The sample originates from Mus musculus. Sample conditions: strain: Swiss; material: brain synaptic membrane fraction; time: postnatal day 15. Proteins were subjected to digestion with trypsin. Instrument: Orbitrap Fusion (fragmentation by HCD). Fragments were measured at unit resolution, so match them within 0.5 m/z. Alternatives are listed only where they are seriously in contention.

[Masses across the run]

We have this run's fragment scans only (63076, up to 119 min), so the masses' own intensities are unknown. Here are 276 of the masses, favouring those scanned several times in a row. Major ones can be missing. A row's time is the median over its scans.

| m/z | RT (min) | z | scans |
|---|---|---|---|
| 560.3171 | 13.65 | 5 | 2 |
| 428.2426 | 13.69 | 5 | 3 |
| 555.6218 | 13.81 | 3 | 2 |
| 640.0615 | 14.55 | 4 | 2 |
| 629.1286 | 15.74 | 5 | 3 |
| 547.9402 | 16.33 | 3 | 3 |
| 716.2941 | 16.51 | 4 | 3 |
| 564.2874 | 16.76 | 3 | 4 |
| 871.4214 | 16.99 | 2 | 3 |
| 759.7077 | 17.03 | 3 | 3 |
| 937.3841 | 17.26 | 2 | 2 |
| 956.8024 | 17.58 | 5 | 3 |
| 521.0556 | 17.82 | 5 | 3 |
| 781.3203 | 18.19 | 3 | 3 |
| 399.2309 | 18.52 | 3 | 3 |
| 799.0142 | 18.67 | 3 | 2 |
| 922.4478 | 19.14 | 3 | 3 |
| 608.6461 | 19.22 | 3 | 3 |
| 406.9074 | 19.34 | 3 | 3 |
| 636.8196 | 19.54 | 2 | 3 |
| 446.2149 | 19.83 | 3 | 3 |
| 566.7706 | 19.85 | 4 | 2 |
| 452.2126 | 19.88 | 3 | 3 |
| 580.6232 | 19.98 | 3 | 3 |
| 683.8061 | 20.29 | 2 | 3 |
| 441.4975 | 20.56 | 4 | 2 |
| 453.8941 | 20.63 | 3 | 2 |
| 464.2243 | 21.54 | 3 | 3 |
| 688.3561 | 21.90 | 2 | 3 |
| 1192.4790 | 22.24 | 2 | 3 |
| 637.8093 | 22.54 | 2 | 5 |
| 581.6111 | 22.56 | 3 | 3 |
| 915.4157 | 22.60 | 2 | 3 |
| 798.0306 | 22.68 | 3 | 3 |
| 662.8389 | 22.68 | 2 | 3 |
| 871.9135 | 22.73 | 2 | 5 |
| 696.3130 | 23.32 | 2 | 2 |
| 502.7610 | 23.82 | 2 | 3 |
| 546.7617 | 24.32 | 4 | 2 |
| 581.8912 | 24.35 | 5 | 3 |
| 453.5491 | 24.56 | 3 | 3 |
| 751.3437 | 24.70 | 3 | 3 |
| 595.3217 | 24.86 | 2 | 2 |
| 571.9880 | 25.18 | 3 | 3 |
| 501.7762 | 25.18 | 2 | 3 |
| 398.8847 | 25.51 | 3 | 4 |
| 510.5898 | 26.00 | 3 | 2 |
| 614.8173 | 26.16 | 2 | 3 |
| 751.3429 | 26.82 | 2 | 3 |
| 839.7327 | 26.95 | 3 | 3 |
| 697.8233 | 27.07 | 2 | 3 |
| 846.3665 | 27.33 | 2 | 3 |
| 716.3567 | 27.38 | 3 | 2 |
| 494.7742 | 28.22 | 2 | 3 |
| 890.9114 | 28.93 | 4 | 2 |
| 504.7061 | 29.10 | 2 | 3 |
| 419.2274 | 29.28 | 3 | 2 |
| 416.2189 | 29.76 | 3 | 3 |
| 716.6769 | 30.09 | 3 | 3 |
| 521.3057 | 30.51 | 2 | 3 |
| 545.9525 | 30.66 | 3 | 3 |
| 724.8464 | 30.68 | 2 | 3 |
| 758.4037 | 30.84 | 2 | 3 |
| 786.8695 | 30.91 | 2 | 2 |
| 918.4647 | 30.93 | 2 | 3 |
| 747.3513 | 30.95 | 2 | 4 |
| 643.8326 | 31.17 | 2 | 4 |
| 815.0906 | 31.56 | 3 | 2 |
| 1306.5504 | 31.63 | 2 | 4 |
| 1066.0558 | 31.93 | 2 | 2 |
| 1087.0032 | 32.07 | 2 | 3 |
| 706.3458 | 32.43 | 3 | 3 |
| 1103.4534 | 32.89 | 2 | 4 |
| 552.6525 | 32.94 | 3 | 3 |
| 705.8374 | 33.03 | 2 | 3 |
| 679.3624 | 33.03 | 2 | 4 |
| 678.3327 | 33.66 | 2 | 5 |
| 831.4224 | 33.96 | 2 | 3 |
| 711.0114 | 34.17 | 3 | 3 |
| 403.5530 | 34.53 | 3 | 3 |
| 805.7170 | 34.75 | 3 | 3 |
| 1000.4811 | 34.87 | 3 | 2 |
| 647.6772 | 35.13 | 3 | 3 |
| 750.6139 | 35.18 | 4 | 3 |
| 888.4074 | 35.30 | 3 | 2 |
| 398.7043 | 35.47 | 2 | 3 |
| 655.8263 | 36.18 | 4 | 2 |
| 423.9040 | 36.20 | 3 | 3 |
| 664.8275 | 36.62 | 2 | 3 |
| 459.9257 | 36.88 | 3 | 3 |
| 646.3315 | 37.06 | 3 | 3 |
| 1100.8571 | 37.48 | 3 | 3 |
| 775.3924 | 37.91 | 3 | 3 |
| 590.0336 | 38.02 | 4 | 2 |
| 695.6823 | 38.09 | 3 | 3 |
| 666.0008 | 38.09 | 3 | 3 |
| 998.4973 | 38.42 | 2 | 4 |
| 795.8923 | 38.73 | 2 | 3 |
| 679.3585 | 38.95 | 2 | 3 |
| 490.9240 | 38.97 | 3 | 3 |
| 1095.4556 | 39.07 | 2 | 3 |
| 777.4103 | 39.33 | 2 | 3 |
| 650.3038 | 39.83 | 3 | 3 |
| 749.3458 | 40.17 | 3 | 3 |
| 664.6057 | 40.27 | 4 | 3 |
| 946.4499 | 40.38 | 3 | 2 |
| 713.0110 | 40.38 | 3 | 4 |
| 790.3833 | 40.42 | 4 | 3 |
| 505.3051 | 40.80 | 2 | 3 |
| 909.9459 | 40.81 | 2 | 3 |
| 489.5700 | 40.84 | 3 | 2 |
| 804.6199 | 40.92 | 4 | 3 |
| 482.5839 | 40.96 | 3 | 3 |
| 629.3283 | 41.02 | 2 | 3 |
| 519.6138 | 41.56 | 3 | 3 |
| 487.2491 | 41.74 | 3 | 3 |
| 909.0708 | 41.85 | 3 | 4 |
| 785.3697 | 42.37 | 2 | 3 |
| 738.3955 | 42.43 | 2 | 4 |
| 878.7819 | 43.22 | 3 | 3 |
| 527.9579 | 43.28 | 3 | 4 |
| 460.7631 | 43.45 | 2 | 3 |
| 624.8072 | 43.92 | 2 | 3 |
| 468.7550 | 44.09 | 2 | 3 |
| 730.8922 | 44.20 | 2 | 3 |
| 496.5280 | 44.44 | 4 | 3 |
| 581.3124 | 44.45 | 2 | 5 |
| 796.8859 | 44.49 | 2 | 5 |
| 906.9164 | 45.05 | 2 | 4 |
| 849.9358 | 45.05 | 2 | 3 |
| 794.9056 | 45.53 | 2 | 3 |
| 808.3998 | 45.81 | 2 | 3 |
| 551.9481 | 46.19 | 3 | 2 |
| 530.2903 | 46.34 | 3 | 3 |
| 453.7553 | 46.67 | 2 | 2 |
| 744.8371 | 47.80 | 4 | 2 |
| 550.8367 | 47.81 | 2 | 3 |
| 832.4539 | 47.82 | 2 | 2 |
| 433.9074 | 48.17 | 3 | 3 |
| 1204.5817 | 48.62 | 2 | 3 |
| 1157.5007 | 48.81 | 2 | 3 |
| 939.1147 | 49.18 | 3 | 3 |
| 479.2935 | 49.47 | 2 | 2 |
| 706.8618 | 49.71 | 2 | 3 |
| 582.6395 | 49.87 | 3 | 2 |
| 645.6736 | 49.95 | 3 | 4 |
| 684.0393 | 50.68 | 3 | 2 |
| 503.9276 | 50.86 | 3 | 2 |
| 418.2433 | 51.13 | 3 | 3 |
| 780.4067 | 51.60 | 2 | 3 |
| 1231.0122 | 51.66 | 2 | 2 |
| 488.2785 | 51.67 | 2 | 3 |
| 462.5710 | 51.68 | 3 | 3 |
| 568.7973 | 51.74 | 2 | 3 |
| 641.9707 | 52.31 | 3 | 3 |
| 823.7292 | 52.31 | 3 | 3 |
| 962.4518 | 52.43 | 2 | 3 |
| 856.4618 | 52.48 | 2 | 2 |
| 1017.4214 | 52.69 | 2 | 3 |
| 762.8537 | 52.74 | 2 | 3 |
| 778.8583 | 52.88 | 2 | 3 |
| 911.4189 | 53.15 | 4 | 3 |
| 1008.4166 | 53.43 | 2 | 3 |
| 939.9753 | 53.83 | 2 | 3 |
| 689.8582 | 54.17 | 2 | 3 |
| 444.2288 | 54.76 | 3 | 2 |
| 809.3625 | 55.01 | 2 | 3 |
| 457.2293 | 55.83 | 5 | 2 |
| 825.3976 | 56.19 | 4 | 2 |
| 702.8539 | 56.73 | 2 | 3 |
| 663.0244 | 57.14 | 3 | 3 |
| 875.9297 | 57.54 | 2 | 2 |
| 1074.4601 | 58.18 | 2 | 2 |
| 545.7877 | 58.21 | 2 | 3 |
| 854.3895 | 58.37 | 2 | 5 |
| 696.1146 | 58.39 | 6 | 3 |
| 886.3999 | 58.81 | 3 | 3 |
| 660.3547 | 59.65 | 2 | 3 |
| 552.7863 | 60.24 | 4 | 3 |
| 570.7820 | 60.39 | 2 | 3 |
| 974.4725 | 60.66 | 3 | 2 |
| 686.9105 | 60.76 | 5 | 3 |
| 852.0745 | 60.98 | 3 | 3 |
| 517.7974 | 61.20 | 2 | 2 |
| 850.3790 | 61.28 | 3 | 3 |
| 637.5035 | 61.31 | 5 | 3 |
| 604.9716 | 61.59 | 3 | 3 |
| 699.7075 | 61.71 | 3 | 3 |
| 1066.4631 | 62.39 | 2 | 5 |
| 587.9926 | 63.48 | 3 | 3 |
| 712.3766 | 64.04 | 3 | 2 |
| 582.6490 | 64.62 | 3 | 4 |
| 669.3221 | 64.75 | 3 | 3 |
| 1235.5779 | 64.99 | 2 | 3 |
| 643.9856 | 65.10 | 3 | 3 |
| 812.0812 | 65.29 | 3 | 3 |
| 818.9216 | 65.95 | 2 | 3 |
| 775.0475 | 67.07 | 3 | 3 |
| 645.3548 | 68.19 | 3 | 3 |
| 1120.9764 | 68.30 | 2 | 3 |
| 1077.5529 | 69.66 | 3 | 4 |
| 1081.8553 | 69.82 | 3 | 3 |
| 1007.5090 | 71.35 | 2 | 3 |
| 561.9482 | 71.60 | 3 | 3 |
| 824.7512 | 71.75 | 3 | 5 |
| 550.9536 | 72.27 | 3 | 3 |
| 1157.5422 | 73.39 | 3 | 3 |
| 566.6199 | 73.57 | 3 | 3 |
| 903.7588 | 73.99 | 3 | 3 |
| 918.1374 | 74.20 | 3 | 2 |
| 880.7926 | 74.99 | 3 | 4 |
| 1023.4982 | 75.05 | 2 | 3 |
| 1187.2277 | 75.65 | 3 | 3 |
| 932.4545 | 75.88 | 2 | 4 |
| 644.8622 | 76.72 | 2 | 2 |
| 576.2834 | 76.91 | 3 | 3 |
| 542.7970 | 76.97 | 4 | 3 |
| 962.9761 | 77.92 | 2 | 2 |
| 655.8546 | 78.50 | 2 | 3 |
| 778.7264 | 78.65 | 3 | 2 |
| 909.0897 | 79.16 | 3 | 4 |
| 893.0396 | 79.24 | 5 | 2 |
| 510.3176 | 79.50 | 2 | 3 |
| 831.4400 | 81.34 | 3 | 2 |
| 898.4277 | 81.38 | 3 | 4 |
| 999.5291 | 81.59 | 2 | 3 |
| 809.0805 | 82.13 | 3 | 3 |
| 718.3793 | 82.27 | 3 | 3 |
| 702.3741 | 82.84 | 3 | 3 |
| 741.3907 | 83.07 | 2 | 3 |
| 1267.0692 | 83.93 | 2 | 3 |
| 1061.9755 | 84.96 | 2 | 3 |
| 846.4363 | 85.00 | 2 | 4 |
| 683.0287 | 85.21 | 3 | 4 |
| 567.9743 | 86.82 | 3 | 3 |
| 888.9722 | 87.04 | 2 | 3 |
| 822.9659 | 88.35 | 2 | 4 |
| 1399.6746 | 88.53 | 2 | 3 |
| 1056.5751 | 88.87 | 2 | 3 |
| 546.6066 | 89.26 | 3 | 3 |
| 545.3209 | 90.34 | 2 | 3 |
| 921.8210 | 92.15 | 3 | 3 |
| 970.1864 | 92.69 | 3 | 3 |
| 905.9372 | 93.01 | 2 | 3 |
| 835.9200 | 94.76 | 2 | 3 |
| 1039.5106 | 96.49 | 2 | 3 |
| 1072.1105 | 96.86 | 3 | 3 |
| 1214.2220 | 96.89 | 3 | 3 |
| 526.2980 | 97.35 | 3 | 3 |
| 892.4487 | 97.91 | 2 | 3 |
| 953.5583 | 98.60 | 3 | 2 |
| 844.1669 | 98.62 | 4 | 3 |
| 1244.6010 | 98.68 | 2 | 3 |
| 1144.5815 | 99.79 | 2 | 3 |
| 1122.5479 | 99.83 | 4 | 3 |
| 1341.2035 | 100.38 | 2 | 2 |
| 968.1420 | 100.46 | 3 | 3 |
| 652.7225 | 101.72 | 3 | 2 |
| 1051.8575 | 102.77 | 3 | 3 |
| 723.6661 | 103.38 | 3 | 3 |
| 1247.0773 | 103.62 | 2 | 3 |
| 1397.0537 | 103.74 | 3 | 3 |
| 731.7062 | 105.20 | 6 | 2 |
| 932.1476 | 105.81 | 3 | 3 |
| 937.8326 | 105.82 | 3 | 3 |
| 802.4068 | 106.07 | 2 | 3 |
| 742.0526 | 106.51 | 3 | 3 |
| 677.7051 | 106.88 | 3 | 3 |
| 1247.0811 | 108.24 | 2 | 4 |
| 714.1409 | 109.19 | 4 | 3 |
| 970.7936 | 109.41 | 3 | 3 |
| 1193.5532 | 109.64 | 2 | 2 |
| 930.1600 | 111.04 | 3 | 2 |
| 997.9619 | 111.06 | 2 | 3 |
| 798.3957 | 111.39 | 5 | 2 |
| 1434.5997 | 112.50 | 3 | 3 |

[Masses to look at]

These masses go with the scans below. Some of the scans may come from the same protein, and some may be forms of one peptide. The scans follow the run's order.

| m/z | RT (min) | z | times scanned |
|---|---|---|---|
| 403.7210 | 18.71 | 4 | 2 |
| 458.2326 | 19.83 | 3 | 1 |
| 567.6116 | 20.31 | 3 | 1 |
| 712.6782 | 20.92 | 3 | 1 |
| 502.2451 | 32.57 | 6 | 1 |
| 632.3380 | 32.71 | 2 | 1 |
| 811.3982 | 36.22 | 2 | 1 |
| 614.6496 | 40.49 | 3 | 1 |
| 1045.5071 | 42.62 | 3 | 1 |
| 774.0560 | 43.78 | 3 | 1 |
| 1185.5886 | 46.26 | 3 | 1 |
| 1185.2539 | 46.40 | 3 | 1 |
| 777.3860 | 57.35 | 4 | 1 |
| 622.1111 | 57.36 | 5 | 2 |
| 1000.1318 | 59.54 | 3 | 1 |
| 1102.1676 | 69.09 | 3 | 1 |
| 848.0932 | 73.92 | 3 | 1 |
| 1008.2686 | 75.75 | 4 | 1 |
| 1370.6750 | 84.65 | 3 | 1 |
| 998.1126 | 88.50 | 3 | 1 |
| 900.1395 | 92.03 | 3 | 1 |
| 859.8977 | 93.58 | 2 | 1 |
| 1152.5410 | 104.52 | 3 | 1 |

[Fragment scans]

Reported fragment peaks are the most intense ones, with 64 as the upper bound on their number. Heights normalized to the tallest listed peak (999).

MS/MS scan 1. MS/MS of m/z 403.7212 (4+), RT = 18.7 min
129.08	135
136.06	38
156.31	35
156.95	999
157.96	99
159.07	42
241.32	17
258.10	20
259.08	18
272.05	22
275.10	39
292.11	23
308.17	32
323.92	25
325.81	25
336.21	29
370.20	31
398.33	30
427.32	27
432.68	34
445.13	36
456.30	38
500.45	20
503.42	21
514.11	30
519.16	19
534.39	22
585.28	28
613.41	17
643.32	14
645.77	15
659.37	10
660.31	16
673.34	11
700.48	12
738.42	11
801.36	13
Peak annotations: 275.10 -> y2+ +KK, 585.28 -> y4+ +FY, 336.21 -> b3+ +VVH, 129.08 -> y1-H2O+, 258.10 -> y2-NH3+, 308.17 -> a3+, 136.06 -> immonium Y
First choice: VVHHLGPATDFYKK
ID confidence: high, 99%
Runners-up: none close
Protein: SEC24 homolog B, COPII coat complex component (Sec24b, Q80ZX0)

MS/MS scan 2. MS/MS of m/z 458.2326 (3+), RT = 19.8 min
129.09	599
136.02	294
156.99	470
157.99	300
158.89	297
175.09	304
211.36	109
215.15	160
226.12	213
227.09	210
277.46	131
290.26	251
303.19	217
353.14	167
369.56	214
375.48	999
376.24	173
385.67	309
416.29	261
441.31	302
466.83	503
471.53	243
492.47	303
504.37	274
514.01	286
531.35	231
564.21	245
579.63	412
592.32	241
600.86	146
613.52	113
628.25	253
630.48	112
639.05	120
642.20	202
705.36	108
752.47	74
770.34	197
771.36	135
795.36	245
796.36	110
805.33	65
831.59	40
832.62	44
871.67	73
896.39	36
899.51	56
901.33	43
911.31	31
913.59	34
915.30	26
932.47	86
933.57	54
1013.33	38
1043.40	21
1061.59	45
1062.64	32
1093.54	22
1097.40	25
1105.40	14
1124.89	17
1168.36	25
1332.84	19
Peak annotations: 175.09 -> y1+ +R, 416.29 -> y3+ +KL, 795.36 -> y6+ +TDY, 932.47 -> y7+ +H, 466.83 -> y7++, 1061.59 -> y8+ +E, 531.35 -> y8++, 215.15 -> b2+ +VD, 441.31 -> b4+ +PE, 628.25 -> y10-H2O++, 156.99 -> y1-H2O+ or b3++, 579.63 -> y9++ or y4+, 136.02 -> immonium Y, 796.36 -> y6+ isotope, 933.57 -> y7+ isotope, 1062.64 -> y8+ isotope
First choice: VDPEHTDYKLR
ID confidence: high, 99%
Runners-up: none close
Protein: Phosphatidylinositol polyphosphate 5-phosphatase type IV (Inpp5e, Q9JII1)

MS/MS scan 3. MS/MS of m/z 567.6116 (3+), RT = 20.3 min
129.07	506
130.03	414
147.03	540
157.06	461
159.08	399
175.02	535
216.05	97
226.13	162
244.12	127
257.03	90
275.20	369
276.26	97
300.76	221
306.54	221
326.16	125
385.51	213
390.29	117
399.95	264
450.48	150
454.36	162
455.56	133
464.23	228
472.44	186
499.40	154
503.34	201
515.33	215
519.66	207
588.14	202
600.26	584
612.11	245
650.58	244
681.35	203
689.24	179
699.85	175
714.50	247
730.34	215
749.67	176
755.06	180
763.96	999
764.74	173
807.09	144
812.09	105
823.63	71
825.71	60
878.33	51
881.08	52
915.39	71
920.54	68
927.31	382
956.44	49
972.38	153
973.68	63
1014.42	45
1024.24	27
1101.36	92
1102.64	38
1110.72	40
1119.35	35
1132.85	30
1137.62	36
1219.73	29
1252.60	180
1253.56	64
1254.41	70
Peak annotations: 147.03 -> y1+ +K, 275.20 -> y2+ +K, 390.29 -> y3+ +D, 503.34 -> y4+ +L, 600.26 -> y5+ +P, 300.76 -> y5++, 915.39 -> y7+ +WE, 763.96 -> y12++, 175.02 -> b2+ +SS, 972.38 -> b8+, 1101.36 -> b9+ +E, 129.07 -> y1-H2O+, 755.06 -> y12-H2O++, 157.06 -> b2-H2O+, 244.12 -> a3+, 159.08 -> immonium W
First choice: SSPERNDWEPLDKK
ID confidence: high, 99%
Runners-up: none close
Protein: Sorbin and SH3 domain-containing protein 1 (Sorbs1, Q62417)

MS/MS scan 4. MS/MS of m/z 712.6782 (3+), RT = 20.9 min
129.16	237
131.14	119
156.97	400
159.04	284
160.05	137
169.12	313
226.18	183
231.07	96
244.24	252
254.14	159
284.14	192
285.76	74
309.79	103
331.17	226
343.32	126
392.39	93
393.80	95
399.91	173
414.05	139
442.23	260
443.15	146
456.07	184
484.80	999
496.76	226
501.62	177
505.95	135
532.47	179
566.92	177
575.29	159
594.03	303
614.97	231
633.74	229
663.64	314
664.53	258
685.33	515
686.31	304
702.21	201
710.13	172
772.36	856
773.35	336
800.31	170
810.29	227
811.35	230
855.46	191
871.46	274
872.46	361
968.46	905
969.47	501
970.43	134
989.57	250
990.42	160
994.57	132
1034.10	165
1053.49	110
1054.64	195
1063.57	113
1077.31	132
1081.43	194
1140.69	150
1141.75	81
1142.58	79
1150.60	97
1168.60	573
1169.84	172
Peak annotations: 244.24 -> y2+ +PK, 331.17 -> y3+ +S, 685.33 -> y6+ +PQE, 343.32 -> y6++, 772.36 -> y7+ +S, 871.46 -> y8+ +V, 968.46 -> y9+ +P, 484.80 -> y9++, 1142.58 -> y11+ +SS, 663.64 -> y13++ +PS, 989.57 -> y19++, 159.04 -> b2+ +AS, 810.29 -> b8+, 994.57 -> b10+ +PS, 1081.43 -> b11+ +S, 1168.60 -> b12+ +S, 633.74 -> b13++ +P, 226.18 -> y2-H2O+, 442.23 -> y4-H2O+, 285.76 -> y5-H2O++, 532.47 -> b11-H2O++, 131.14 -> a2+, 686.31 -> y6+ isotope, 773.35 -> y7+ isotope, 969.47 -> y9+ isotope
First choice: ASSSYRGTPSSSPVSPQESPK
ID confidence: high, 99%
Runners-up: none close
Protein: Sorbin and SH3 domain-containing protein 1 (Sorbs1, Q62417)

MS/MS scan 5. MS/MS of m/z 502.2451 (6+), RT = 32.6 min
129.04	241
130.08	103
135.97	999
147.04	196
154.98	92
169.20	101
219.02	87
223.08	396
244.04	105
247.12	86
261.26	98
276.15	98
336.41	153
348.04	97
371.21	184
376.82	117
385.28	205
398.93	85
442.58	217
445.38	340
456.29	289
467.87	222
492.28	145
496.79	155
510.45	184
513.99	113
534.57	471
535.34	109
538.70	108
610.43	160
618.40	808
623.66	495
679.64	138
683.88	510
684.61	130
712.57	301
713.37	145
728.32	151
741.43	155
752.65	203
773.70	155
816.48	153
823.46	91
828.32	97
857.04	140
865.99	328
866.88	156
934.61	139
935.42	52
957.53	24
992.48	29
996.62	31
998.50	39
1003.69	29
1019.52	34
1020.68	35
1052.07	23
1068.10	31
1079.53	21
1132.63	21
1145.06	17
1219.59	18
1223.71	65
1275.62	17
Peak annotations: 456.29 -> y4+, 442.58 -> y8++, 1020.68 -> y9+ +H, 618.40 -> y12++ +GAS, 683.88 -> y13++ +M, 752.65 -> y14++ +H, 816.48 -> y15++ +Q, 865.99 -> y16++ +V, 934.61 -> y17++ +H, 623.66 -> y17+++, 1019.52 -> y19++ +GL, 1068.10 -> y20++ +P, 712.57 -> y20+++, 741.43 -> y21+++ +S, 129.04 -> b2+ +AG, 1003.69 -> y9-NH3+, 492.28 -> b5-H2O+, 135.97 -> immonium Y
First choice: AGMSYYNSPGLHVQHMGASHGITRPSPR
ID confidence: high, 99%
Runners-up: none close
Protein: Coiled-coil domain-containing protein 6 (Ccdc6, D3YZP9)

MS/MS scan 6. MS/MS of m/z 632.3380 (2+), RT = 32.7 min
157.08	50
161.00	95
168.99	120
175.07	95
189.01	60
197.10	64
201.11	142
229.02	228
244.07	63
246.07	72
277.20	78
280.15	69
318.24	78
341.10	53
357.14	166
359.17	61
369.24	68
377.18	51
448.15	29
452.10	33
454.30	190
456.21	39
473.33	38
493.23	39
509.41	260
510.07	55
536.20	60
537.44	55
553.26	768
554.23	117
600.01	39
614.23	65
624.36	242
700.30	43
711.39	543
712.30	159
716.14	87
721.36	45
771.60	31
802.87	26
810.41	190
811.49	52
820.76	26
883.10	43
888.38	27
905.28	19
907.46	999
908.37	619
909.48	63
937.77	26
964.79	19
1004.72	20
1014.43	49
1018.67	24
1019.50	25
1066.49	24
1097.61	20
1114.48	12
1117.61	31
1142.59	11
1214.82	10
Peak annotations: 175.07 -> y1+ +R, 359.17 -> y3+ +SP, 456.21 -> y4+ +P, 624.36 -> y6+ +AP, 711.39 -> y7+ +S, 810.41 -> y8+ +V, 907.46 -> y9+ +P, 229.02 -> b2+ +LD, 357.14 -> b3+ +Q, 454.30 -> b4+ +P, 157.08 -> y1-H2O+, 341.10 -> y3-H2O+, 509.41 -> y10-H2O++, 536.20 -> b5-NH3+, 888.38 -> b9-NH3+, 201.11 -> a2+, 553.26 -> y5+ or b5+, 712.30 -> y7+ isotope, 811.49 -> y8+ isotope, 908.37 -> y9+ isotope
First choice: LDQPVSAPPSPR
ID confidence: high, 99%
Runners-up: none close
Protein: Coiled-coil domain-containing protein 6 (Ccdc6, D3YZP9)

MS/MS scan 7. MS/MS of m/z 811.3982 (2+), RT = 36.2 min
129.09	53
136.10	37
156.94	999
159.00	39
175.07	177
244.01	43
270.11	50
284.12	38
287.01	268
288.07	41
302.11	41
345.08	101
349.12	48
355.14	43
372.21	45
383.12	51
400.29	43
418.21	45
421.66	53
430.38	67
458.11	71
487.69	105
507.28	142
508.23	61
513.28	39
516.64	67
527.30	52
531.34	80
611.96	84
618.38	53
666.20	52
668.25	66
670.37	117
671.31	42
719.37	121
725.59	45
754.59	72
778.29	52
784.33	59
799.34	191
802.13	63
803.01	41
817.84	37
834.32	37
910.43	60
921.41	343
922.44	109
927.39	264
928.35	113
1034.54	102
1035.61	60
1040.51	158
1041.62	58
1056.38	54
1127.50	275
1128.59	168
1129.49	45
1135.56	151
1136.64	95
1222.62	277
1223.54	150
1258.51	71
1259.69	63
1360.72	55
Peak annotations: 175.07 -> y1+ +R, 531.34 -> y4+ +PMK, 618.38 -> y5+ +S, 719.37 -> y6+ +T, 834.32 -> y7+ +D, 921.41 -> y8+ +S, 1034.54 -> y9+ +I, 1135.56 -> y10+ +T, 1222.62 -> y11+ +S, 611.96 -> y11++, 668.25 -> y12++ +L, 287.01 -> b3+ +GND, 400.29 -> b4+ +L, 156.94 -> y1-H2O+, 513.28 -> y4-H2O+, 270.11 -> b3-NH3+, 383.12 -> b4-NH3+, 372.21 -> a4+, 922.44 -> y8+ isotope, 1035.61 -> y9+ isotope, 1136.64 -> y10+ isotope, 1223.54 -> y11+ isotope
First choice: GNDLSTISDTSPMKR
ID confidence: high, 99%
Runners-up: none close
Protein: Voltage-dependent P/Q-type calcium channel subunit alpha-1A (Cacna1a, P97445)

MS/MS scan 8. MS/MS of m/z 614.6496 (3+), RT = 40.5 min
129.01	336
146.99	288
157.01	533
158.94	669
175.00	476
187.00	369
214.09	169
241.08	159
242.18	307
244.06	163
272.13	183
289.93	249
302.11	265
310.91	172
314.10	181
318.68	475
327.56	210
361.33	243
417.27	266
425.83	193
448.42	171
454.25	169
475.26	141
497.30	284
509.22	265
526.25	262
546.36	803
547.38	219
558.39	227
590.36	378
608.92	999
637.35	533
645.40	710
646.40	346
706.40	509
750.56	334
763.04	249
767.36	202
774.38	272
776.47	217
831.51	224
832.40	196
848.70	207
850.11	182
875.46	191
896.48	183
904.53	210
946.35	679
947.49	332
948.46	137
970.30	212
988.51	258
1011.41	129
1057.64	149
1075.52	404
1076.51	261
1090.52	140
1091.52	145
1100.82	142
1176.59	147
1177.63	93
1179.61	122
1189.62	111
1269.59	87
Peak annotations: 175.00 -> y1+ +R, 417.27 -> y3+ +IE, 546.36 -> y4+ +E, 645.40 -> y5+ +V, 774.38 -> y6+ +E, 831.51 -> y7+ +G, 946.35 -> y8+ +D, 1075.52 -> y9+ +E, 242.18 -> b2+ +QL, 767.36 -> b6+, 896.48 -> b7+ +E, 1011.41 -> b8+ +D, 509.22 -> b4-NH3+, 637.35 -> b5-NH3+, 497.30 -> b8-H2O++, 1179.61 -> b10-H2O+, 590.36 -> b10-H2O++, 214.09 -> a2+, 608.92 -> precursor-H2O+++, 547.38 -> y4+ isotope, 646.40 -> y5+ isotope, 947.49 -> y8+ isotope, 1076.51 -> y9+ isotope
First choice: QLRQQLEDGEVEIER
ID confidence: high, 99%
Runners-up: none close
Protein: Ras-specific guanine nucleotide-releasing factor 1 (Rasgrf1, P27671)

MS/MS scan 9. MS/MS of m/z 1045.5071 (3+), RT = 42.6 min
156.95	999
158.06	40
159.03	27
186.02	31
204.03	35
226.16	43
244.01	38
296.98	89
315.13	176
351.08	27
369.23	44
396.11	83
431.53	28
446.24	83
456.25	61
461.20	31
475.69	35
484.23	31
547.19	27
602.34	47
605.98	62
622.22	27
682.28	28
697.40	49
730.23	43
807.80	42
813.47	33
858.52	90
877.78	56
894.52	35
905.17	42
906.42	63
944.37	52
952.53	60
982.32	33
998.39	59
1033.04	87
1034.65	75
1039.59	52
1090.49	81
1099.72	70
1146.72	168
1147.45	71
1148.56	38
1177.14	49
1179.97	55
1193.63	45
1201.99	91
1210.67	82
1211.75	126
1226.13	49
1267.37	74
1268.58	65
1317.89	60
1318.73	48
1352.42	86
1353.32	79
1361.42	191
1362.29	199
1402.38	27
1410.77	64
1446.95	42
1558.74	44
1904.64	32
Peak annotations: 446.24 -> y4+, 456.25 -> y8++, 605.98 -> y11++ +PSD, 1033.04 -> y19++, 1090.49 -> y20++ +N, 1146.72 -> y21++ +L, 1267.37 -> y23++ +LQ, 1317.89 -> y24++ +T, 1361.42 -> y25++ +S, 1410.77 -> y26++ +V, 244.01 -> b2+ +EN, 315.13 -> b3+ +A, 602.34 -> b6+ +VST, 906.42 -> b17++, 156.95 -> y1-H2O+, 1193.63 -> y11-NH3+, 1352.42 -> y25-H2O++, 226.16 -> b2-H2O+, 296.98 -> b3-H2O+, 396.11 -> b4-H2O+, 484.23 -> b5-NH3+, 697.40 -> b7-H2O+, 858.52 -> b24-NH3+++ or b24-H2O+++, 1201.99 -> y22-H2O++ or y22-NH3++, 1210.67 -> y11+ or y22++, 1039.59 -> precursor-H2O+++
First choice: ENAVSTLQLNSSSTNHQLPSDHQTVPSSR
ID confidence: fairly high, 90%
Runners-up: none close
Protein: E3 ubiquitin-protein ligase MARCHF7 (Marchf7, Q9WV66)

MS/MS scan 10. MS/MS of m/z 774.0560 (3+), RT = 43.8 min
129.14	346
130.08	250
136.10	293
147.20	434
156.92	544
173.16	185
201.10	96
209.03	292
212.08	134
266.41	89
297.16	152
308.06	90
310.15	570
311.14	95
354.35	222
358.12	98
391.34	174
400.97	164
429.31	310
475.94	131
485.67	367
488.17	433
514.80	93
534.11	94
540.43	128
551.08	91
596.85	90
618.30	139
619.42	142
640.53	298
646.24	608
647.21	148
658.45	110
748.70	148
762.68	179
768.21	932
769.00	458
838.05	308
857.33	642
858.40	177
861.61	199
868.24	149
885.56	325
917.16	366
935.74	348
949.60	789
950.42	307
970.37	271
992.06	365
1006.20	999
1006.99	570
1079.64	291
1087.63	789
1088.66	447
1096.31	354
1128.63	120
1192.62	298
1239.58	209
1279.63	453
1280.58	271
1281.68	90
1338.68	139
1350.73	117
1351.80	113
Peak annotations: 147.20 -> y1+ +K, 310.15 -> y2+ +Y, 212.08 -> y3++ +I, 354.35 -> y5++ +RQ, 475.94 -> y7++ +NE, 1079.64 -> y8+ +E, 540.43 -> y8++, 1192.62 -> y9+ +L, 596.85 -> y9++, 1279.63 -> y10+ +S, 640.53 -> y10++, 1350.73 -> y11+ +A, 838.05 -> y15++, 917.16 -> y17++ +GT, 488.17 -> b4+, 646.24 -> b6+ +GT, 400.97 -> b8++ +PG, 857.33 -> b9+ +G, 429.31 -> b9++, 970.37 -> b10+ +L, 485.67 -> b10++, 1128.63 -> b12+ +AS, 885.56 -> b17++, 949.60 -> b18++ +Q, 1006.20 -> b19++ +I, 1087.63 -> b20++ +Y, 618.30 -> a6+, 129.14 -> a1+ or y1-H2O+, 768.21 -> precursor-H2O+++, 136.10 -> immonium Y, 647.21 -> b6+ isotope, 858.40 -> b9+ isotope, 1280.58 -> y10+ isotope, 1351.80 -> y11+ isotope
First choice: RESDGTPGGLASLENERQIYK
ID confidence: high, 99%
Runners-up: none close
Protein: Sorbin and SH3 domain-containing protein 1 (Sorbs1, Q62417)

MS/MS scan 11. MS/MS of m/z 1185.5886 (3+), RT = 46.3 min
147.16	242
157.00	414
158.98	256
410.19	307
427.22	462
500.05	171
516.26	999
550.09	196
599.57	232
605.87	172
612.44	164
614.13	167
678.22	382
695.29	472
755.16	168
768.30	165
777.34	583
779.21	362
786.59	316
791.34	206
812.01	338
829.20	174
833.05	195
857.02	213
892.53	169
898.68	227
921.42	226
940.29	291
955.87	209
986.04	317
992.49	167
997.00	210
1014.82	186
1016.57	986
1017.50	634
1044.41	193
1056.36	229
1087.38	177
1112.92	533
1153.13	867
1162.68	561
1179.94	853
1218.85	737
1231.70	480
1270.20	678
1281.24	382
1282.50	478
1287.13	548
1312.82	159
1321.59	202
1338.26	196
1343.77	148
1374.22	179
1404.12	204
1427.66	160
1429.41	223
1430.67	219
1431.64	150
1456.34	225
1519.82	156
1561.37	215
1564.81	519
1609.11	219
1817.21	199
Peak annotations: 147.16 -> y1+ +K, 516.26 -> y5+, 1016.57 -> y10+, 1231.70 -> y12+ +TN, 779.21 -> y15++ +LIV, 992.49 -> y19++, 1281.24 -> y25++, 1338.26 -> y26++ +N, 892.53 -> y26+++, 1430.67 -> y28++ +PS, 427.22 -> b4+, 695.29 -> b7+ +PGN, 955.87 -> b19++, 1056.36 -> b21++ +SL, 1112.92 -> b22++ +I, 1519.82 -> b30++, 410.19 -> b4-NH3+, 1153.13 -> b23-H2O++, 1017.50 -> y10+ isotope
First choice: TPNNPGNPSNPGPPKTPENSLIVTNPSSTQPNSAK at M+1
ID confidence: medium, 80%
Runners-up: TPNNPGNPSN(deam)PGPPKTPENSLIVTNPSSTQPNSAK (very low, 10%)
A deamidated peptide is hard to tell from a heavier isotope of the unmodified one.
Protein: Voltage-dependent P/Q-type calcium channel subunit alpha-1A (Cacna1a, P97445)

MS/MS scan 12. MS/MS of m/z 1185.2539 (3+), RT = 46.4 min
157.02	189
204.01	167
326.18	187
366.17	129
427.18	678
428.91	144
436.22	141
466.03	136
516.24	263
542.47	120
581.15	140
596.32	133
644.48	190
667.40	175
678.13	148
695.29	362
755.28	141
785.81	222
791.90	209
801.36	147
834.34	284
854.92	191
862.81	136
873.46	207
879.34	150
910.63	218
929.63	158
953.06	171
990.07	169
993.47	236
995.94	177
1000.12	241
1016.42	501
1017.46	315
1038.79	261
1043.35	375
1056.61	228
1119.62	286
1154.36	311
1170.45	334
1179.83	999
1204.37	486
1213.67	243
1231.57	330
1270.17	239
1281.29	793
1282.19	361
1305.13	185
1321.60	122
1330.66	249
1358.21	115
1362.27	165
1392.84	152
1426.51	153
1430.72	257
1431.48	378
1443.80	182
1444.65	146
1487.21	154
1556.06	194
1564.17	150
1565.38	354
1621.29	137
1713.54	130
Peak annotations: 516.24 -> y5+, 1016.42 -> y10+, 1231.57 -> y12+ +TN, 1330.66 -> y13+ +V, 1443.80 -> y14+ +I, 1204.37 -> y23++, 1281.29 -> y25++ +PG, 1430.72 -> y28++ +PSN, 1487.21 -> y29++ +N, 1564.17 -> y31++ +PG, 1621.29 -> y32++ +N, 157.02 -> b3++ +TPN, 427.18 -> b4+ +N, 581.15 -> b6+ +PG, 695.29 -> b7+ +N, 879.34 -> b9+ +PS, 993.47 -> b10+ +N, 785.81 -> b16++, 834.34 -> b17++ +P, 1043.35 -> y20++ or y31+++, 1017.46 -> y10+ isotope, 1444.65 -> y14+ isotope
First choice: TPNNPGNPSNPGPPKTPENSLIVTNPSSTQPNSAK
ID confidence: high, 99%
Runners-up: none close
Protein: Voltage-dependent P/Q-type calcium channel subunit alpha-1A (Cacna1a, P97445)

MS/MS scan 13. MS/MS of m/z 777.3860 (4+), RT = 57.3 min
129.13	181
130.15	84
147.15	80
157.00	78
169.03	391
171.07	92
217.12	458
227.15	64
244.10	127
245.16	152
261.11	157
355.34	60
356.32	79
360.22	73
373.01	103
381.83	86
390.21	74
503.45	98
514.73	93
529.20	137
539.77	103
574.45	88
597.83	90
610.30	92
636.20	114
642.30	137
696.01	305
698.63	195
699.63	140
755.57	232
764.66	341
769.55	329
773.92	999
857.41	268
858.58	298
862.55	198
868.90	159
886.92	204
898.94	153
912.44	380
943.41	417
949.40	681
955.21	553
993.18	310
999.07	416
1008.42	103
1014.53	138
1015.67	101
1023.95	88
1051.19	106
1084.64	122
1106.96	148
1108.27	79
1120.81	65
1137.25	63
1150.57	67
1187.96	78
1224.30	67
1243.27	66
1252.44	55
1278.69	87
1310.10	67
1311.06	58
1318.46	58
Peak annotations: 147.15 -> y1+ +K, 261.11 -> y2+ +N, 360.22 -> y3+ +V, 1278.69 -> y10+, 1014.53 -> y16++, 912.44 -> y22+++, 955.21 -> y23+++ +Q, 245.16 -> b2+ +LM, 373.01 -> b3+ +Q, 1008.42 -> b8+, 858.58 -> b14++, 696.01 -> b17+++ +LEQ, 1108.27 -> b18++ +E, 1310.10 -> b21++ +QEF, 129.13 -> y1-H2O+, 227.15 -> b2-H2O+, 355.34 -> b3-H2O+, 356.32 -> b3-NH3+, 862.55 -> b7-H2O+, 217.12 -> a2+, 764.66 -> y12++ or y6+
First choice: LMQLQHEKAELEQHLEQEQEFQVNK
ID confidence: high, 99%
Runners-up: none close
Protein: Coiled-coil domain-containing protein 6 (Ccdc6, D3YZP9)

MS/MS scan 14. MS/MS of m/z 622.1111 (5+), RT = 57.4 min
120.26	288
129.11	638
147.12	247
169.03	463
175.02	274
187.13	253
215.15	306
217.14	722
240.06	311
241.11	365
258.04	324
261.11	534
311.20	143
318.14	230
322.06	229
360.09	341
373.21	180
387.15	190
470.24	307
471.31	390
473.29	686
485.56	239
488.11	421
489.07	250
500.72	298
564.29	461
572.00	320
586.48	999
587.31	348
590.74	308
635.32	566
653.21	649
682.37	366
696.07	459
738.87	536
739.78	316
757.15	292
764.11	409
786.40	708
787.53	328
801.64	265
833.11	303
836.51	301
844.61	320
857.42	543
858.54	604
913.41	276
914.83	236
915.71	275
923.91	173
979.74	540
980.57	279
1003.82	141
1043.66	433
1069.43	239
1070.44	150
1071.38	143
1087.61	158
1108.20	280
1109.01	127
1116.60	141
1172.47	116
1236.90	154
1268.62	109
The same neutral mass as scan 13, in a different charge state and at about the same time. The peaks in common include scan 13's b3+, b14++, b18++, y1+, y2+ and y3+.
Peak annotations: 147.12 -> y1+ +K, 261.11 -> y2+ +N, 360.09 -> y3+ +V, 488.11 -> y4+ +Q, 635.32 -> y5+ +F, 318.14 -> y5++, 764.11 -> y6+ +E, 373.21 -> b3+ +LMQ, 187.13 -> b3++, 858.54 -> b14++, 914.83 -> b15++ +L, 979.74 -> b16++ +E, 1043.66 -> b17++ +Q, 1108.20 -> b18++ +E, 1172.47 -> b19++ +Q, 1236.90 -> b20++ +E, 470.24 -> y4-H2O+, 217.14 -> a2+
First choice: LMQLQHEKAELEQHLEQEQEFQVNK
ID confidence: high, 99%
Runners-up: none close
Protein: Coiled-coil domain-containing protein 6 (Ccdc6, D3YZP9)

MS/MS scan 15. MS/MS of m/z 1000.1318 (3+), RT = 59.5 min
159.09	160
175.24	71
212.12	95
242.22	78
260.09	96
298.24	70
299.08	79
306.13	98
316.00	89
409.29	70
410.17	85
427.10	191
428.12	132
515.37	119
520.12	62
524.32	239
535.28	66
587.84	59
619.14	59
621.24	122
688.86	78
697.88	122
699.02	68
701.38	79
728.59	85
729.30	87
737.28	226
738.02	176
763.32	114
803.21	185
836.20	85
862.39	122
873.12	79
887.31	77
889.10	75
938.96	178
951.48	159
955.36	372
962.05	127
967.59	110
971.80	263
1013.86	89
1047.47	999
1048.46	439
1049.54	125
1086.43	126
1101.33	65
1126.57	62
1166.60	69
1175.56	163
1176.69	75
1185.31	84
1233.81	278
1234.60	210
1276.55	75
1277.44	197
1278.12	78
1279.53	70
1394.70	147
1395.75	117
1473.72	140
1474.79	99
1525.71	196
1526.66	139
Peak annotations: 175.24 -> y1+ +R, 306.13 -> y2+ +M, 621.24 -> y5+ +SVE, 1047.47 -> y9+, 524.32 -> y9++, 1175.56 -> y10+ +Q, 1473.72 -> y13+ +PNS, 737.28 -> y13++, 1013.86 -> y18++, 1185.31 -> y21++ +ERG, 1233.81 -> y22++ +P, 1277.44 -> y23++ +S, 260.09 -> b3+ +TGT, 535.28 -> b10++, 1166.60 -> b11+ +P, 1279.53 -> b12+ +I, 1394.70 -> b13+ +D, 697.88 -> b13++, 1525.71 -> b14+ +M, 763.32 -> b14++, 728.59 -> y13-H2O++, 242.22 -> b3-H2O+, 955.36 -> b9-NH3+, 967.59 -> b18-H2O++, 803.21 -> y14++ or b15-H2O++, 1048.46 -> y9+ isotope, 1176.69 -> y10+ isotope, 1395.75 -> b13+ isotope, 1474.79 -> y13+ isotope, 1526.66 -> b14+ isotope
First choice: TGTWSPERGPPIDMPNSQPNSQSVEMR
ID confidence: high, 99%
Runners-up: none close
Protein: Voltage-dependent P/Q-type calcium channel subunit alpha-1A (Cacna1a, P97445)

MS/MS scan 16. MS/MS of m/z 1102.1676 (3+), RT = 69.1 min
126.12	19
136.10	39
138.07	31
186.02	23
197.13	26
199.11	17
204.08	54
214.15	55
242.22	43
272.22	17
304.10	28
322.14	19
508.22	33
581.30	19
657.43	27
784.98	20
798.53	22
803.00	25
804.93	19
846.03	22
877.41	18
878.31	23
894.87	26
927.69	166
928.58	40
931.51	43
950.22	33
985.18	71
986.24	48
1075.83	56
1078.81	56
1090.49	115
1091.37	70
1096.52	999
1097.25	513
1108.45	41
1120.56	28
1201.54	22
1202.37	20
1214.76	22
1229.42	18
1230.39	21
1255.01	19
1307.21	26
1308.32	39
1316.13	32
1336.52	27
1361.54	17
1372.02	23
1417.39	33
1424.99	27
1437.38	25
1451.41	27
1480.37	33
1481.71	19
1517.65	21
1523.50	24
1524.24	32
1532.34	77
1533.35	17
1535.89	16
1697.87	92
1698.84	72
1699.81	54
Peak annotations: 272.22 -> y2+ +PR, 508.22 -> y9++, 927.69 -> y15++, 985.18 -> y16++ +D, 1316.13 -> y22++, 1532.34 -> y26++, 242.22 -> b2+ +QL, 1090.49 -> b10+, 1336.52 -> b12+ +MD, 1451.41 -> b13+ +D, 1307.21 -> y22-H2O++, 214.15 -> a2+, 1096.52 -> precursor-H2O+++, 136.10 -> immonium Y, 1091.37 -> b10+ isotope
First choice: QLSESESSLEMDDERYFNEMSAQGLRPR
ID confidence: fairly high, 90%
Runners-up: none close
Protein: Coiled-coil domain-containing protein 6 (Ccdc6, D3YZP9)

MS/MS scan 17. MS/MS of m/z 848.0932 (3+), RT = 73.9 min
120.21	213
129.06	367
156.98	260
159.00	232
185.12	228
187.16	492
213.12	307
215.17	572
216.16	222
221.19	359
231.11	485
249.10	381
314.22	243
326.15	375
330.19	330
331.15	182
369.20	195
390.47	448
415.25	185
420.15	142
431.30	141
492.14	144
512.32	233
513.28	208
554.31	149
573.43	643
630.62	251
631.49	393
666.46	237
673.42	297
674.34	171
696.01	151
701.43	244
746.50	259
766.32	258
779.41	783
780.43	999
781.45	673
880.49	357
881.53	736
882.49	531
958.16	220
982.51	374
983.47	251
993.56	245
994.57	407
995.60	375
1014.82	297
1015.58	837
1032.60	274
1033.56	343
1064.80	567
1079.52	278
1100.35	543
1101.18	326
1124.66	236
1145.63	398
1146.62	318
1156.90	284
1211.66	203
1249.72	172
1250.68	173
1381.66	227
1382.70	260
Peak annotations: 390.47 -> y3+ +SRK, 746.50 -> y6+ +NEL, 554.31 -> y9++ +FLT, 958.16 -> y15++, 1014.82 -> y16++ +N, 1064.80 -> y17++ +V, 1100.35 -> y18++ +A, 1156.90 -> y19++ +L, 231.11 -> b2+ +ET, 415.25 -> b4+ +LA, 129.06 -> y1-H2O+, 213.12 -> b2-H2O+, 326.15 -> b3-H2O+, 120.21 -> immonium F
First choice: ETLAVNYEKEEEFLTNELSRK
ID confidence: fairly high, 90%
Runners-up: none close
Protein: Coiled-coil domain-containing protein 6 (Ccdc6, D3YZP9)

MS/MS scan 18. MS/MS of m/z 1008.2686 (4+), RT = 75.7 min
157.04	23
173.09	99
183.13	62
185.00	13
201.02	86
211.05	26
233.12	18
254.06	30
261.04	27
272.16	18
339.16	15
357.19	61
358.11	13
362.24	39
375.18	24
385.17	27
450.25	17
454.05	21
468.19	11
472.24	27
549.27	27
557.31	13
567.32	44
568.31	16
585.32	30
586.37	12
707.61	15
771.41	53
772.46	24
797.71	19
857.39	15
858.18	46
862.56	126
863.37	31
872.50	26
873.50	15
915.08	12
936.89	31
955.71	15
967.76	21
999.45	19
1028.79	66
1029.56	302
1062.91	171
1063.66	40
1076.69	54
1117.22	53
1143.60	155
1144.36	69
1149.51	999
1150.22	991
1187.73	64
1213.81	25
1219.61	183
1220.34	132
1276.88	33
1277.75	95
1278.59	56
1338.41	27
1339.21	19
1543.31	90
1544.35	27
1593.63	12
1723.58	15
Peak annotations: 771.41 -> y7+, 872.50 -> y8+ +T, 1076.69 -> y10+ +GF, 1276.88 -> y12+ +TV, 1062.91 -> y31+++, 1117.22 -> y32+++ +Y, 1149.51 -> y33+++ +P, 1219.61 -> y35+++ +PI, 1277.75 -> y37+++ +SS, 201.02 -> b2+ +TV, 375.18 -> b4+ +SS, 472.24 -> b5+ +P, 585.32 -> b6+ +I, 157.04 -> y1-H2O+, 183.13 -> b2-H2O+, 357.19 -> b4-H2O+, 567.32 -> b6-H2O+, 862.56 -> b17-H2O++, 173.09 -> a2+, 1143.60 -> y33-H2O+++ or y33-NH3+++, 358.11 -> b4-H2O+ isotope, 568.31 -> b6-H2O+ isotope, 586.37 -> b6+ isotope, 772.46 -> y7+ isotope, 873.50 -> y8+ isotope
First choice: TVSSPIPYTPSPSSSRPISPGLSYASHTVGFTPPTSLTR
ID confidence: fairly high, 90%
Runners-up: none close
Protein: Coiled-coil domain-containing protein 6 (Ccdc6, D3YZP9)

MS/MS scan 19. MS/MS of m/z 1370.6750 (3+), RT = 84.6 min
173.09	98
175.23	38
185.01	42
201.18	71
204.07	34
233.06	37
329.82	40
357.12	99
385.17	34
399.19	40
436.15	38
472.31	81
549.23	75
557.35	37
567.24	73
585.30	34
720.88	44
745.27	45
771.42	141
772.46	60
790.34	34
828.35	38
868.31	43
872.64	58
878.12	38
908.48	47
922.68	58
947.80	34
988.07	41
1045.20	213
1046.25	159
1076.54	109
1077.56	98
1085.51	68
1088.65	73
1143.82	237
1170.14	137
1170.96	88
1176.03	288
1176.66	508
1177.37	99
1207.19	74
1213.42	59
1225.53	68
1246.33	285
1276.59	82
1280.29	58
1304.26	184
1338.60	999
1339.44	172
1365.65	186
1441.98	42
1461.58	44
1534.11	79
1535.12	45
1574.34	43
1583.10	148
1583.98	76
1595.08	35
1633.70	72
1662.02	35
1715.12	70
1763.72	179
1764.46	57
Peak annotations: 175.23 -> y1+ +R, 771.42 -> y7+, 872.64 -> y8+ +T, 1076.54 -> y10+ +GF, 1276.59 -> y12+ +TV, 1045.20 -> y20++, 1583.10 -> y30++, 1143.82 -> y32+++ +YT, 1763.72 -> y33++ +P, 1304.26 -> y37+++, 201.18 -> b2+ +TV, 472.31 -> b5+ +SSP, 585.30 -> b6+ +I, 1088.65 -> b21++, 1170.14 -> y33-H2O+++, 357.12 -> b4-H2O+, 567.24 -> b6-H2O+, 173.09 -> a2+, 557.35 -> a6+, 1176.03 -> y33+++ or y22-H2O++, 1246.33 -> y35+++ or b37-H3PO4+++, 772.46 -> y7+ isotope
First choice: TVSSPIPYTPSPSSSRPIS(ph)PGLSYASHTVGFTPPTSLTR
ID confidence: very low, 25%
Runners-up: TVSSPIPYTPS(ph)PSSSRPISPGLSYASHTVGFTPPTSLTR (very low, 25%); TVSSPIPYTPSPSSS(ph)RPISPGLSYASHTVGFTPPTSLTR (very low, 15%); TVSSPIPYTPSPSS(ph)SRPISPGLSYASHTVGFTPPTSLTR (very low, 10%); none of these (very low, 25%)
The doubt is over which residue is modified.
Protein: Coiled-coil domain-containing protein 6 (Ccdc6, D3YZP9), if the peptide is right

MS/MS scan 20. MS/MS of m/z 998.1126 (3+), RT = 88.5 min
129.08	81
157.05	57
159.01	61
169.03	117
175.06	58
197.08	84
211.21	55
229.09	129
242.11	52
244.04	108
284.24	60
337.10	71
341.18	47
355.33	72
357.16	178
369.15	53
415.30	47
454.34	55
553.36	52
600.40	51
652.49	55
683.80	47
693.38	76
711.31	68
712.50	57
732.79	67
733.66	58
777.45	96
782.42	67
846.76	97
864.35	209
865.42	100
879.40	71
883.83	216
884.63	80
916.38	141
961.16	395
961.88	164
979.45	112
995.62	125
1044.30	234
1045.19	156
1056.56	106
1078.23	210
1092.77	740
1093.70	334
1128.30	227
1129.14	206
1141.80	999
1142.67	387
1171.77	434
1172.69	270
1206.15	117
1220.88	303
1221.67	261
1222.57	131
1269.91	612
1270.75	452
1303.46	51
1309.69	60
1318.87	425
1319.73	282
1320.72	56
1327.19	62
Compared with scan 6, this peptide measures about 1728.65 Da heavier. Recurring here: scan 6's b2+, b3+, b4+ and y1+.
Peak annotations: 175.06 -> y1+ +R, 864.35 -> y7+, 979.45 -> y8+ +D, 961.16 -> y16++, 1141.80 -> y19++ +PPS(ph), 1318.87 -> y23++, 879.40 -> y23+++, 229.09 -> b2+ +LD, 357.16 -> b3+ +Q, 454.34 -> b4+ +P, 553.36 -> b5+ +V, 711.31 -> b7+ +SA, 157.05 -> y1-H2O+, 995.62 -> y17-H3PO4++, 1128.30 -> y20-H3PO4++, 1171.77 -> y21-H3PO4++, 1309.69 -> y23-H2O++, 693.38 -> b7-H2O+, 777.45 -> b14++ or y6+, 1044.30 -> y17++ or y18-H3PO4++, 1092.77 -> y18++ or y19-H3PO4++, 865.42 -> y7+ isotope
First choice: LDQPVSAPPS(ph)PRDISMEIDSPENMMR
ID confidence: fairly high, 90%
Runners-up: LDQPVSAPPSPRDIS(ph)MEIDSPENMMR (very low, 5%)
The doubt is over which residue is modified.
Protein: Coiled-coil domain-containing protein 6 (Ccdc6, D3YZP9)

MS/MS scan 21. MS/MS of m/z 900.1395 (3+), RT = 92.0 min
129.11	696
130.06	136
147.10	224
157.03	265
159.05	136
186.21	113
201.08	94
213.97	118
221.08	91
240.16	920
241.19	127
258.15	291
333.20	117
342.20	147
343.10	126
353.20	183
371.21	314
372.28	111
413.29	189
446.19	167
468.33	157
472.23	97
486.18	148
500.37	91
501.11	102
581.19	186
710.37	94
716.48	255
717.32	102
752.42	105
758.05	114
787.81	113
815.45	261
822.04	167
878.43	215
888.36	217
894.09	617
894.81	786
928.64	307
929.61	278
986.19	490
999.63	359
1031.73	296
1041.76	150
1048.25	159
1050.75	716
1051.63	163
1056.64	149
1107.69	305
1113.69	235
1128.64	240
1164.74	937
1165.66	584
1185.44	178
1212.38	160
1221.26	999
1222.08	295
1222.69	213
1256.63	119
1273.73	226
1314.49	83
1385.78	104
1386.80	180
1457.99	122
Peak annotations: 147.10 -> y1+ +K, 333.20 -> y2+ +W, 446.19 -> y3+ +L, 716.48 -> y5+ +NR, 815.45 -> y6+ +V, 928.64 -> y7+ +L, 999.63 -> y8+ +A, 500.37 -> y8++, 1128.64 -> y9+ +E, 1256.63 -> y10+ +Q, 1385.78 -> y11+ +E, 822.04 -> y13++ +EQ, 878.43 -> y14++ +L, 986.19 -> y16++ +NT, 1050.75 -> y17++ +E, 1164.74 -> y19++ +DL, 1221.26 -> y20++ +I, 258.15 -> b2+ +EK, 371.21 -> b3+ +I, 186.21 -> b3++, 486.18 -> b4+ +D, 472.23 -> b8++, 1056.64 -> b9+ +L, 129.11 -> y1-H2O+, 240.16 -> b2-H2O+, 353.20 -> b3-H2O+, 468.33 -> b4-H2O+, 710.37 -> b6-H2O+, 894.09 -> precursor-H2O+++, 159.05 -> immonium W, 372.28 -> b3+ isotope, 717.32 -> y5+ isotope
First choice: EKIDLENTLEQEQEALVNRLWK
ID confidence: high, 99%
Runners-up: none close
Protein: Coiled-coil domain-containing protein 6 (Ccdc6, D3YZP9)

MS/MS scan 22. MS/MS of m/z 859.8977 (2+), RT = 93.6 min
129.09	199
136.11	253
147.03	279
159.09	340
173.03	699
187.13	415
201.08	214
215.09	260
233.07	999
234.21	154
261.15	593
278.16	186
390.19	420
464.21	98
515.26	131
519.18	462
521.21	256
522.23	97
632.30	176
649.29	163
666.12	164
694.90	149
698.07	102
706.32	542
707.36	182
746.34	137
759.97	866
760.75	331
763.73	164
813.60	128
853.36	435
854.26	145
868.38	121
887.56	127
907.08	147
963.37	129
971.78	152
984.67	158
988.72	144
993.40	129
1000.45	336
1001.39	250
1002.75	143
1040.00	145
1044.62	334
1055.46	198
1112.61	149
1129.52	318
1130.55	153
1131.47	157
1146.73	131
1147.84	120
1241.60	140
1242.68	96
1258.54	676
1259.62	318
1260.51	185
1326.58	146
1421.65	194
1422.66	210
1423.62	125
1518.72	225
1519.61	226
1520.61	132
Peak annotations: 147.03 -> y1+ +K, 278.16 -> y2+ +M, 464.21 -> y3+ +W, 521.21 -> y4+ +G, 649.29 -> y5+ +Q, 706.32 -> y6+ +G, 853.36 -> y7+ +F, 1000.45 -> y8+ +F, 1129.52 -> y9+ +E, 1258.54 -> y10+ +E, 1421.65 -> y11+ +Y, 1518.72 -> y12+ +P, 759.97 -> y12++, 201.08 -> b2+ +SI, 129.09 -> y1-H2O+, 261.15 -> y2-NH3+, 632.30 -> y5-NH3+, 1241.60 -> y10-NH3+, 173.03 -> a2+, 136.11 -> immonium Y, 159.09 -> immonium W, 522.23 -> y4+ isotope, 707.36 -> y6+ isotope, 854.26 -> y7+ isotope, 1001.39 -> y8+ isotope, 1130.55 -> y9+ isotope, 1242.68 -> y10-NH3+ isotope, 1259.62 -> y10+ isotope, 1422.66 -> y11+ isotope, 1519.61 -> y12+ isotope
First choice: SIPYEEFFGQGWMK
ID confidence: high, 99%
Runners-up: none close
Protein: Ras-specific guanine nucleotide-releasing factor 1 (Rasgrf1, P27671)

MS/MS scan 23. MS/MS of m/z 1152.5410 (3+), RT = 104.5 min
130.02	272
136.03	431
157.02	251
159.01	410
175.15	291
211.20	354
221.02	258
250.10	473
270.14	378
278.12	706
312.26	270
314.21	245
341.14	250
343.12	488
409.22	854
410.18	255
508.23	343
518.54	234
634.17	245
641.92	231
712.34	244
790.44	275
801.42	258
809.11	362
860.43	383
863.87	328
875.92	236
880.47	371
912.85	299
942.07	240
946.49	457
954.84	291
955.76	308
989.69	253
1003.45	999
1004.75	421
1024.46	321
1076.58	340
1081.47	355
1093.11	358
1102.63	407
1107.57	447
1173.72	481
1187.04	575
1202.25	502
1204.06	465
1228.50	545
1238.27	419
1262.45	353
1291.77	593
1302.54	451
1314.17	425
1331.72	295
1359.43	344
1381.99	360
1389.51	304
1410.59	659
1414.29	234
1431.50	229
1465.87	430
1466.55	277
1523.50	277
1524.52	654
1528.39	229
Peak annotations: 175.15 -> y1+ +R, 343.12 -> y3+ +PA, 946.49 -> y9+, 1003.45 -> y10+ +G, 1102.63 -> y11+ +V, 1302.54 -> y13+ +EA, 1359.43 -> y25++, 1410.59 -> y26++ +T, 278.12 -> b2+ +NY, 409.22 -> b3+ +M, 508.23 -> b4+ +V, 157.02 -> y1-H2O+, 954.84 -> b16-H2O++, 250.10 -> a2+, 863.87 -> b14++ or y24+++, 1173.72 -> y12+ or y22++, 136.03 -> immonium Y, 410.18 -> b3+ isotope
First choice: NYMVQTEDQYGFIHEALLEAVGCGNTEVPAR at M+1
ID confidence: high, 98%
Runners-up: none close
Protein: Receptor-type tyrosine-protein phosphatase S (Ptprs, B0V2N1)

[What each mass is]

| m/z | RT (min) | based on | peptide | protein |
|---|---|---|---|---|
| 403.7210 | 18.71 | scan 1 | VVHHLGPATDFYKK | Sec24b |
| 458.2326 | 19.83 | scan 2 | VDPEHTDYKLR | Inpp5e |
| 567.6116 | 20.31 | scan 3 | SSPERNDWEPLDKK | Sorbs1 |
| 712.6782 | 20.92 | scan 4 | ASSSYRGTPSSSPVSPQESPK | Sorbs1 |
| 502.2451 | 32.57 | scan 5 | AGMSYYNSPGLHVQHMGASHGITRPSPR | Ccdc6 |
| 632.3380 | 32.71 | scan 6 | LDQPVSAPPSPR | Ccdc6 |
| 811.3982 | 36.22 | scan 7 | GNDLSTISDTSPMKR | Cacna1a |
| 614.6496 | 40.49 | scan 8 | QLRQQLEDGEVEIER | Rasgrf1 |
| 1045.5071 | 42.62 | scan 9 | ENAVSTLQLNSSSTNHQLPSDHQTVPSSR | Marchf7 |
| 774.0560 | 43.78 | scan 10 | RESDGTPGGLASLENERQIYK | Sorbs1 |
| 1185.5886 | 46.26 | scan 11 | TPNNPGNPSNPGPPKTPENSLIVTNPSSTQPNSAK at M+1 (uncertain) | Cacna1a |
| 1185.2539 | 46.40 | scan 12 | TPNNPGNPSNPGPPKTPENSLIVTNPSSTQPNSAK | Cacna1a |
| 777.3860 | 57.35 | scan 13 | LMQLQHEKAELEQHLEQEQEFQVNK | Ccdc6 |
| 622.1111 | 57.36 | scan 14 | LMQLQHEKAELEQHLEQEQEFQVNK | Ccdc6 |
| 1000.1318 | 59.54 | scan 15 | TGTWSPERGPPIDMPNSQPNSQSVEMR | Cacna1a |
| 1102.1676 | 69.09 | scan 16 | QLSESESSLEMDDERYFNEMSAQGLRPR | Ccdc6 |
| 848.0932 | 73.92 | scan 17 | ETLAVNYEKEEEFLTNELSRK | Ccdc6 |
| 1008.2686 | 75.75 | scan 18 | TVSSPIPYTPSPSSSRPISPGLSYASHTVGFTPPTSLTR | Ccdc6 |
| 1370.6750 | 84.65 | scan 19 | TVSSPIPYTPSPSSSRPIS(ph)PGLSYASHTVGFTPPTSLTR (only a guess) | Ccdc6, if the peptide is right |
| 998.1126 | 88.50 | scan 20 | LDQPVSAPPS(ph)PRDISMEIDSPENMMR (site uncertain) | Ccdc6 |
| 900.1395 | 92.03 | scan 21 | EKIDLENTLEQEQEALVNRLWK | Ccdc6 |
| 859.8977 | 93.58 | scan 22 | SIPYEEFFGQGWMK | Rasgrf1 |
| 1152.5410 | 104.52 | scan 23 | NYMVQTEDQYGFIHEALLEAVGCGNTEVPAR at M+1 | Ptprs |

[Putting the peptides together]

- Scans 3, 4 and 10: 3 peptides of Sorbin and SH3 domain-containing protein 1 (Sorbs1, Q62417). These scans cover residues 44-64, 298-311 and 430-450 of its 1290 residues.
- Scans 5, 6, 13, 14, 16, 17, 18, 20 and 21: 8 peptides of Coiled-coil domain-containing protein 6 (Ccdc6, D3YZP9). These scans cover residues 121-166, 191-212, 228-253 and 314-408 of its 469 residues. Scan 19 may belong here too.
- Scans 7, 11, 12 and 15: 3 peptides of Voltage-dependent P/Q-type calcium channel subunit alpha-1A (Cacna1a, P97445). These scans cover residues 1077-1111, 1994-2020 and 2061-2075 of its 2368 residues.
- Scans 8 and 22: 2 peptides of Ras-specific guanine nucleotide-releasing factor 1 (Rasgrf1, P27671). These scans cover residues 160-174 and 1045-1058 of its 1262 residues.